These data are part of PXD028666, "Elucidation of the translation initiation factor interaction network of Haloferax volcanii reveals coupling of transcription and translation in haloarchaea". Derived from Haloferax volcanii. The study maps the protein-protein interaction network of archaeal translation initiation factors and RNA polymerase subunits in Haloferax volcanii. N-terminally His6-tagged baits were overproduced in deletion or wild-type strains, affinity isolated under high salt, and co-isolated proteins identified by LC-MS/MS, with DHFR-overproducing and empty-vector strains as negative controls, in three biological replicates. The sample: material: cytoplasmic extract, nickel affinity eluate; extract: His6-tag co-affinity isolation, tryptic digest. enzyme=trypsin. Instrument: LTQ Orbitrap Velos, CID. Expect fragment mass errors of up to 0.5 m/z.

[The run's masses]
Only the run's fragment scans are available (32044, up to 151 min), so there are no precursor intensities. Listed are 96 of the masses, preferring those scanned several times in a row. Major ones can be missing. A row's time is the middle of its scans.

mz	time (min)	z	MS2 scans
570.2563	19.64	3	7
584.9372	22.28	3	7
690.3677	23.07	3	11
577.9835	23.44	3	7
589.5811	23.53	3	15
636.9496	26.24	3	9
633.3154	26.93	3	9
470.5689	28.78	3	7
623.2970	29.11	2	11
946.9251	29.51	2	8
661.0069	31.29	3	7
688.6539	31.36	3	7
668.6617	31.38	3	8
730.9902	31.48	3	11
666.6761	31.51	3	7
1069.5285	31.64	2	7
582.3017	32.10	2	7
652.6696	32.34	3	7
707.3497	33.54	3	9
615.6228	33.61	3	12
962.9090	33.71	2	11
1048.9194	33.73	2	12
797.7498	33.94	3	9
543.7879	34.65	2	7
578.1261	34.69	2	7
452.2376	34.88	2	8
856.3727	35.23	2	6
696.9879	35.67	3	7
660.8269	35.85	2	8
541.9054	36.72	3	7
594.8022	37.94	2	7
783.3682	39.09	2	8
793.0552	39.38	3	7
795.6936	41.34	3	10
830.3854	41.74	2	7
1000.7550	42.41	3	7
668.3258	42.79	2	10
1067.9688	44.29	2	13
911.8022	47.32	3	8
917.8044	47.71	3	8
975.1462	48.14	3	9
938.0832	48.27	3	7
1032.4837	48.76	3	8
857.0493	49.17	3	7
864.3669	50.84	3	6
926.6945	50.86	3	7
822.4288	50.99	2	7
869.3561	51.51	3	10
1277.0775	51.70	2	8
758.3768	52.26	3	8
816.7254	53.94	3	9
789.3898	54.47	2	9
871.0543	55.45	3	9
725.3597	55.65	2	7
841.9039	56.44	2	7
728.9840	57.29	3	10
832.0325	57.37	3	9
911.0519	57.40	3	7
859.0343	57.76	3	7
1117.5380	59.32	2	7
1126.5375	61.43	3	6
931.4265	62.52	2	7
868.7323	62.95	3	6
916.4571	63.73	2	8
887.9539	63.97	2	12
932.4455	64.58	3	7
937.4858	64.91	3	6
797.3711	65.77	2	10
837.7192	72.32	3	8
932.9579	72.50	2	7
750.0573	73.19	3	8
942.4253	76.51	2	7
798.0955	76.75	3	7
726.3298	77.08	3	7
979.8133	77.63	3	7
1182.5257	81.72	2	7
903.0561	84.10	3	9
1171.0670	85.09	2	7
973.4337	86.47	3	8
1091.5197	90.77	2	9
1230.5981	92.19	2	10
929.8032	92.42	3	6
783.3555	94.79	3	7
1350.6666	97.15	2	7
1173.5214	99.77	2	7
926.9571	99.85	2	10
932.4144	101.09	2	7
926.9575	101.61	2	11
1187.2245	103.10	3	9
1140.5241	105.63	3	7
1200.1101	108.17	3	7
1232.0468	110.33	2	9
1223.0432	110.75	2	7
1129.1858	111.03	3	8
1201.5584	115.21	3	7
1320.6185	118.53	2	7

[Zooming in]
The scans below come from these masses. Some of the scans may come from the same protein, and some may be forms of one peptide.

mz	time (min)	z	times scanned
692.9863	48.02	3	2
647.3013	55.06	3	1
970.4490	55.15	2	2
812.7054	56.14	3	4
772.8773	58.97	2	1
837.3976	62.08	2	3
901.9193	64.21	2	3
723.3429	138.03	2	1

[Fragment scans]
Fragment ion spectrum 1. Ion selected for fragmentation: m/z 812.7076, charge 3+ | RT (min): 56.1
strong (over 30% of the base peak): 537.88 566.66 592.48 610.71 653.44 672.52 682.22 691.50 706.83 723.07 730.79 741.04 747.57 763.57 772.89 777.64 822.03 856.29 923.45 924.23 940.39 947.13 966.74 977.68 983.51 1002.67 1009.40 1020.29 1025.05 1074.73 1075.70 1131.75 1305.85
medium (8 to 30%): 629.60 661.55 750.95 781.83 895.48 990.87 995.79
What each peak is: y5 at 592.48; y6 +V at 691.50; y9 +GDN at 977.68; y10 +P at 1074.73; y11++ +G at 566.66; y15++ at 772.89; b6 at 763.57; b11++ at 653.44; b12++ +G at 682.22; b13++ +P at 730.79; b19++ at 1025.05; y11 or b21++ at 1131.75; y10 M+1 at 1075.70
Suggested sequence: VEMHHEEVDQAGPGDNVGFNVR
Est. probability: 0.85
Close rivals: none
Protein: Elongation factor 1-alpha (tuf, A0A6C0USX6)

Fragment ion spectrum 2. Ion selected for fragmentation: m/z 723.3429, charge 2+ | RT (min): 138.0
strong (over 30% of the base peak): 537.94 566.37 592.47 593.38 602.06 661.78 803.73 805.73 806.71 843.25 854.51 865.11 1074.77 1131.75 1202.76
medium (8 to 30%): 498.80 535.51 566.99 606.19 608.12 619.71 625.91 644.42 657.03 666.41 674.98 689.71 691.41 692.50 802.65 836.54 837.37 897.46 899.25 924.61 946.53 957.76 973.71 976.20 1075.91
Against scan 1, the neutral mass is about 990.43 Da lighter. Recurring here: scan 1's y5, y6, y10 and y11++.
What each peak is: y4 at 535.51; y5 +G at 592.47; y6 +V at 691.41; y7 +N at 805.73; y10 +PGD at 1074.77; y10++ at 537.94; y11 +G at 1131.75; y11++ at 566.37; y12 +A at 1202.76; y12++ at 602.06; b9 at 854.51; y13-H2O++ at 657.03; b9-H2O at 836.54; y5 M+1 at 593.38; y7 M+1 at 806.71; y10 M+1 at 1075.91
Suggested sequence: DQAGPGDNVGFNVR
Est. probability: 0.99
Close rivals: none
Protein: Elongation factor 1-alpha (tuf, A0A6C0USX6)

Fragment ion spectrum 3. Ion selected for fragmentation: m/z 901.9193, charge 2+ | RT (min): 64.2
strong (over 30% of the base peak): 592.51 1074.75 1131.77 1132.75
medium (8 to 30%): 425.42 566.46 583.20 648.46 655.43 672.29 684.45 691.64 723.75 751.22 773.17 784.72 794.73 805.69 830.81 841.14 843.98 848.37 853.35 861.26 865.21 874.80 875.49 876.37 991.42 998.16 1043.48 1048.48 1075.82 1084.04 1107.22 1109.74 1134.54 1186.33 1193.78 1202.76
Compared with scan 2, this peptide measures about 357.15 Da heavier. Shared peaks include scan 2's y5, y6, y7, y10, y11, y11++ and y12.
What each peak is: y5 at 592.51; y6 +V at 691.64; y7 +N at 805.69; y10 +PGD at 1074.75; y11 +G at 1131.77; y11++ at 566.46; y12 +A at 1202.76; y14++ +DQ at 723.75; y15++ +V at 773.17; b6-NH3 at 655.43; b12-H2O at 1193.78; y10 M+1 at 1075.82; y11 M+1 at 1132.75
Suggested sequence: EEVDQAGPGDNVGFNVR
Est. probability: 0.99
Close rivals: none
Protein: Elongation factor 1-alpha (tuf, A0A6C0USX6)

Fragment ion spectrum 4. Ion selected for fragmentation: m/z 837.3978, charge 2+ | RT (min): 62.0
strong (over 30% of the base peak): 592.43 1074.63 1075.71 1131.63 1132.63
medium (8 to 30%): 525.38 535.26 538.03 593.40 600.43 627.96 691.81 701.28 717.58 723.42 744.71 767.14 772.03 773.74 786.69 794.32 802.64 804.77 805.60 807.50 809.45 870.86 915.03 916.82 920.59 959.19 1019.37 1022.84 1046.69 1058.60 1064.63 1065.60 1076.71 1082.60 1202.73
Against scan 3, the neutral mass is about 129.04 Da lighter. Recurring here: scan 3's y5, y7, y10, y11, y12 and y14++.
What each peak is: y5 at 592.43; y7 +NV at 805.60; y8 +D at 920.59; y10 +PG at 1074.63; y10++ at 538.03; y11 +G at 1131.63; y12 +A at 1202.73; y14++ +DQ at 723.42; b6 at 600.43; b11 at 1082.60; b5-H2O at 525.38; b11-H2O at 1064.63; y5 M+1 at 593.40; y10 M+1 at 1075.71; y11 M+1 at 1132.63
Suggested sequence: EVDQAGPGDNVGFNVR
Est. probability: 0.99
Close rivals: none
Protein: Elongation factor 1-alpha (tuf, A0A6C0USX6)

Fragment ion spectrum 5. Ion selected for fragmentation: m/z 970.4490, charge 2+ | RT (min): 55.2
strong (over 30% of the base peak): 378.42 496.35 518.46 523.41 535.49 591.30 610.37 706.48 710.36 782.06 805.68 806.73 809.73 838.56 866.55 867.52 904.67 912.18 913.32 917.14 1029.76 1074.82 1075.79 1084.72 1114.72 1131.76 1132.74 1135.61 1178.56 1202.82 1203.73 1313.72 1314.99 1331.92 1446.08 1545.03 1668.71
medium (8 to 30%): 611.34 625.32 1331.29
Compared with scan 3, the neutral mass is about 137.06 Da heavier. Recurring here: that scan's y7, y10, y11 and y12.
What each peak is: y4 at 535.49; y7 +NVG at 805.68; y10 +PGD at 1074.82; y11 +G at 1131.76; y12 +A at 1202.82; y15 +VDQ at 1545.03; b5 at 610.37; b8 +QAG at 866.55; b11 +PGD at 1135.61; b12++ +N at 625.32; b3-H2O at 378.42; a8 at 838.56; b5 M+1 at 611.34
Suggested sequence: HEEVDQAGPGDNVGFNVR
Est. probability: 0.99
Close rivals: none
Protein: Elongation factor 1-alpha (tuf, A0A6C0USX6)

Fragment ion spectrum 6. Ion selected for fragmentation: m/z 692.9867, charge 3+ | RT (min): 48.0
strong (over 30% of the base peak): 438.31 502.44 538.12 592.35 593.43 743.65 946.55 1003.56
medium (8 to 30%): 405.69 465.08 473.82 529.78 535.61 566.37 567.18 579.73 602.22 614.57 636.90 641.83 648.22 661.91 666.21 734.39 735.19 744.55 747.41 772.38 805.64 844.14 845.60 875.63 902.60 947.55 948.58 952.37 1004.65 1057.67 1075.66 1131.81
Compared with scan 5, the neutral mass is about 137.05 Da heavier. The peaks in common include that scan's y4, y7 and y11. Shifted by that mass: that scan's b5 to 747.41 (b6 here), b8 to 1003.56 (b9 here).
What each peak is: y4 at 535.61; y5 +G at 592.35; y7 +NV at 805.64; y10++ +PGD at 538.12; y11 +G at 1131.81; y11++ at 566.37; y13++ +QA at 666.21; b6 at 747.41; b7 +Q at 875.63; b7++ at 438.31; b8 +A at 946.55; b8++ at 473.82; b9 +G at 1003.56; b9++ at 502.44; b11++ +PG at 579.73; b12++ +D at 636.90; b14++ +NV at 743.65; b16++ +GF at 845.60; b18++ +NV at 952.37; y12++ or b17+++ at 602.22; y5 M+1 at 593.43; b8 M+1 at 947.55; b9 M+1 at 1004.65
Suggested sequence: HHEEVDQAGPGDNVGFNVR
Est. probability: 0.99
Close rivals: none
Protein: Elongation factor 1-alpha (tuf, A0A6C0USX6)

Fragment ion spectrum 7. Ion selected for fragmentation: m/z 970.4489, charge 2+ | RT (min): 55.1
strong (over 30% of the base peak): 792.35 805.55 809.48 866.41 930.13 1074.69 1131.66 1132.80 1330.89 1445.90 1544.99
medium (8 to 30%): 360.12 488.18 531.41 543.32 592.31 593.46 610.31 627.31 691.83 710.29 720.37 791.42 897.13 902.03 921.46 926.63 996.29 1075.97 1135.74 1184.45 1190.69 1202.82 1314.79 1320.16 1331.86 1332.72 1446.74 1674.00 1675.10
Same precursor as scan 5 and at about the same time. Shared peaks include scan 5's b5, b8, b11, y7, y10, y11, y12 and y15.
What each peak is: y6 at 691.83; y7 +N at 805.55; y10 +PGD at 1074.69; y11 +G at 1131.66; y12 +A at 1202.82; y13 +Q at 1330.89; y14 +D at 1445.90; y15 +V at 1544.99; y16 +E at 1674.00; y17++ +E at 902.03; b5 at 610.31; b7 +QA at 809.48; b8 +G at 866.41; b11 +PGD at 1135.74; b6-H2O at 720.37; b7-H2O at 791.42; b7-NH3 at 792.35; a6 at 710.29; b5-H2O or y5 at 592.31; y13 M+1 at 1331.86; y14 M+1 at 1446.74; y16 M+1 at 1675.10
Suggested sequence: HEEVDQAGPGDNVGFNVR
Est. probability: 0.99
Close rivals: none
Protein: Elongation factor 1-alpha (tuf, A0A6C0USX6)

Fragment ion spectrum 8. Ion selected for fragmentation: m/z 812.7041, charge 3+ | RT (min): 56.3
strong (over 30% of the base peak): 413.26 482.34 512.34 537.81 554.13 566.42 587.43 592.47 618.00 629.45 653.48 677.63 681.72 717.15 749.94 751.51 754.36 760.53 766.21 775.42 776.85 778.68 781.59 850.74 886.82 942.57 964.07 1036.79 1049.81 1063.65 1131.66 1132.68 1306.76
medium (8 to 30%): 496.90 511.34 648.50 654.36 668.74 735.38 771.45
Same precursor as scan 1 and at about the same time. The peaks in common include scan 1's b11++, y5 and y11++.
What each peak is: y5 at 592.47; y11++ at 566.42; b10++ at 618.00; b11++ +A at 653.48; b12++ +G at 681.72; a6 at 735.38; b21++ or y11 at 1131.66
Suggested sequence: VEMHHEEVDQAGPGDNVGFNVR
Est. probability: 0.80
Close rivals: none
Protein: Elongation factor 1-alpha (tuf, A0A6C0USX6), if the peptide is right

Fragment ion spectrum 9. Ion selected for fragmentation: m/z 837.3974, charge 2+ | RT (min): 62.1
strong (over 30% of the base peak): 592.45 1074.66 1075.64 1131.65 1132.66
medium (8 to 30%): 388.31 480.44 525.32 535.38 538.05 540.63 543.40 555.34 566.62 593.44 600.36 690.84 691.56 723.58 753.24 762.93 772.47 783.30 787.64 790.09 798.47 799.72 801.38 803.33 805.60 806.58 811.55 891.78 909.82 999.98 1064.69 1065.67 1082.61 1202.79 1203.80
The same precursor as scan 4 and at about the same time. Shared peaks include that scan's b11, y5, y7, y10, y10++, y11, y12 and y14++.
What each peak is: y3 +NVR at 388.31; y4 +F at 535.38; y5 +G at 592.45; y6 +V at 691.56; y7 +N at 805.60; y10 +PGD at 1074.66; y10++ at 538.05; y11 +G at 1131.65; y11++ at 566.62; y12 +A at 1202.79; y14++ +DQ at 723.58; b5 at 543.40; b6 +G at 600.36; b11 at 1082.61; y7-H2O at 787.64; b5-H2O at 525.32; y5 M+1 at 593.44; y7 M+1 at 806.58; y10 M+1 at 1075.64; y11 M+1 at 1132.66; y12 M+1 at 1203.80
Suggested sequence: EVDQAGPGDNVGFNVR
Est. probability: 0.99
Close rivals: none
Protein: Elongation factor 1-alpha (tuf, A0A6C0USX6)

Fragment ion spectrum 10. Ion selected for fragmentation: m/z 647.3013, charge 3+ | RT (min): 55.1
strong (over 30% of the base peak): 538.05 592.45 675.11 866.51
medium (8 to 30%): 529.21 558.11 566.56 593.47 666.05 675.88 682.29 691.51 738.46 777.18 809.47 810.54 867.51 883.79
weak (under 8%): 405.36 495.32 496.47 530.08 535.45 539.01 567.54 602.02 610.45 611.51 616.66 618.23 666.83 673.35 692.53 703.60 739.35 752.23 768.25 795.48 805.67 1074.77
The same neutral mass as scan 7, at another charge and at about the same time. Shared peaks include scan 7's b5, b7, b8, y6, y7 and y10.
What each peak is: y4 at 535.45; y5 +G at 592.45; y6 +V at 691.51; y7 +N at 805.67; y10 +PGD at 1074.77; y10++ at 538.05; y11++ +G at 566.56; y12++ +A at 602.02; b4 at 495.32; b5 +D at 610.45; b6 +Q at 738.46; b7 +A at 809.47; b7++ at 405.36; b8 +G at 866.51; b13++ at 675.11; b14++ +G at 703.60; b15++ +F at 777.18; b17++ +NV at 883.79; y13++ or b13-H2O++ at 666.05; y5 M+1 at 593.47; y6 M+1 at 692.53; b6 M+1 at 739.35; b7 M+1 at 810.54; b8 M+1 at 867.51
Suggested sequence: HEEVDQAGPGDNVGFNVR
Est. probability: 0.99
Close rivals: none
Protein: Elongation factor 1-alpha (tuf, A0A6C0USX6)

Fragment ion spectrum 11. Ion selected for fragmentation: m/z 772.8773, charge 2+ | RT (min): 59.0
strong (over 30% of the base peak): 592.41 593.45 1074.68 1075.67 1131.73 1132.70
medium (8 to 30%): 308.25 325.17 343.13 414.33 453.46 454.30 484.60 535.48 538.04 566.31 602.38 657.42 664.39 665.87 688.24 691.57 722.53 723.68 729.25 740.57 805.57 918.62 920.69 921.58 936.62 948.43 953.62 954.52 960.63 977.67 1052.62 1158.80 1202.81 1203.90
Compared with scan 2, the neutral mass is about 99.07 Da heavier. The peaks in common include that scan's y4, y5, y6, y7, y10, y10++, y11 and y12. Shifted by that mass: that scan's b9 to 953.62 (b10 here).
What each peak is: y4 at 535.48; y5 +G at 592.41; y6 +V at 691.57; y7 +N at 805.57; y8 +D at 920.69; y9 +G at 977.67; y10 +P at 1074.68; y10++ at 538.04; y11 +G at 1131.73; y12 +A at 1202.81; y14++ +DQ at 723.68; b4 at 414.33; b8 at 740.57; b10 +NV at 953.62; y9-NH3 at 960.63; b5-H2O at 453.46; b5-NH3 at 454.30; b8-H2O at 722.53; b10-NH3 at 936.62; y5 M+1 at 593.45; y8 M+1 at 921.58; b10 M+1 at 954.52; y10 M+1 at 1075.67; y11 M+1 at 1132.70; y12 M+1 at 1203.90
Suggested sequence: VDQAGPGDNVGFNVR
Est. probability: 0.99
Close rivals: none
Protein: Elongation factor 1-alpha (tuf, A0A6C0USX6)

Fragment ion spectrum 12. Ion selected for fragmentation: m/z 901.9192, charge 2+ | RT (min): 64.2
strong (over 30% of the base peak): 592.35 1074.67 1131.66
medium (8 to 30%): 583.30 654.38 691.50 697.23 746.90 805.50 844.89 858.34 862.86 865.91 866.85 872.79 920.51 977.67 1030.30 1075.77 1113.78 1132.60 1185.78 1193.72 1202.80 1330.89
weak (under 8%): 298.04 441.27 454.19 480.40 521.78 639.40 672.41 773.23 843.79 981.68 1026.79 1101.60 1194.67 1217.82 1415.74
The same precursor as scan 3 and at about the same time. Shared peaks include scan 3's y5, y6, y7, y10, y11, y12 and y15++.
What each peak is: y5 at 592.35; y6 +V at 691.50; y7 +N at 805.50; y8 +D at 920.51; y9 +G at 977.67; y10 +P at 1074.67; y11 +G at 1131.66; y12 +A at 1202.80; y13 +Q at 1330.89; y15++ +VD at 773.23; b6 at 672.41; b14 at 1415.74; y9-H2O++ at 480.40; b5-H2O at 583.30; b6-H2O at 654.38; b12-H2O at 1193.72; y10 M+1 at 1075.77; y11 M+1 at 1132.60
Suggested sequence: EEVDQAGPGDNVGFNVR
Est. probability: 0.99
Close rivals: none
Protein: Elongation factor 1-alpha (tuf, A0A6C0USX6)

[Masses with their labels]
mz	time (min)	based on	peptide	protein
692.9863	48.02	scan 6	HHEEVDQAGPGDNVGFNVR	tuf
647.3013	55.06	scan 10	HEEVDQAGPGDNVGFNVR	tuf
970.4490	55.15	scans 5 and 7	HEEVDQAGPGDNVGFNVR	tuf
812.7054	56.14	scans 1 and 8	VEMHHEEVDQAGPGDNVGFNVR	tuf
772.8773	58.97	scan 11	VDQAGPGDNVGFNVR	tuf
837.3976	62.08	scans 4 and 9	EVDQAGPGDNVGFNVR	tuf
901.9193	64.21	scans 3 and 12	EEVDQAGPGDNVGFNVR	tuf
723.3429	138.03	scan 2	DQAGPGDNVGFNVR	tuf

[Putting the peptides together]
- Scans 1, 2, 3, 4, 5, 6, 7, 9, 10, 11 and 12: 7 peptides of Elongation factor 1-alpha (tuf, A0A6C0USX6). These scans cover residues 270-291 of its 421 residues. Scan 8 may belong here too.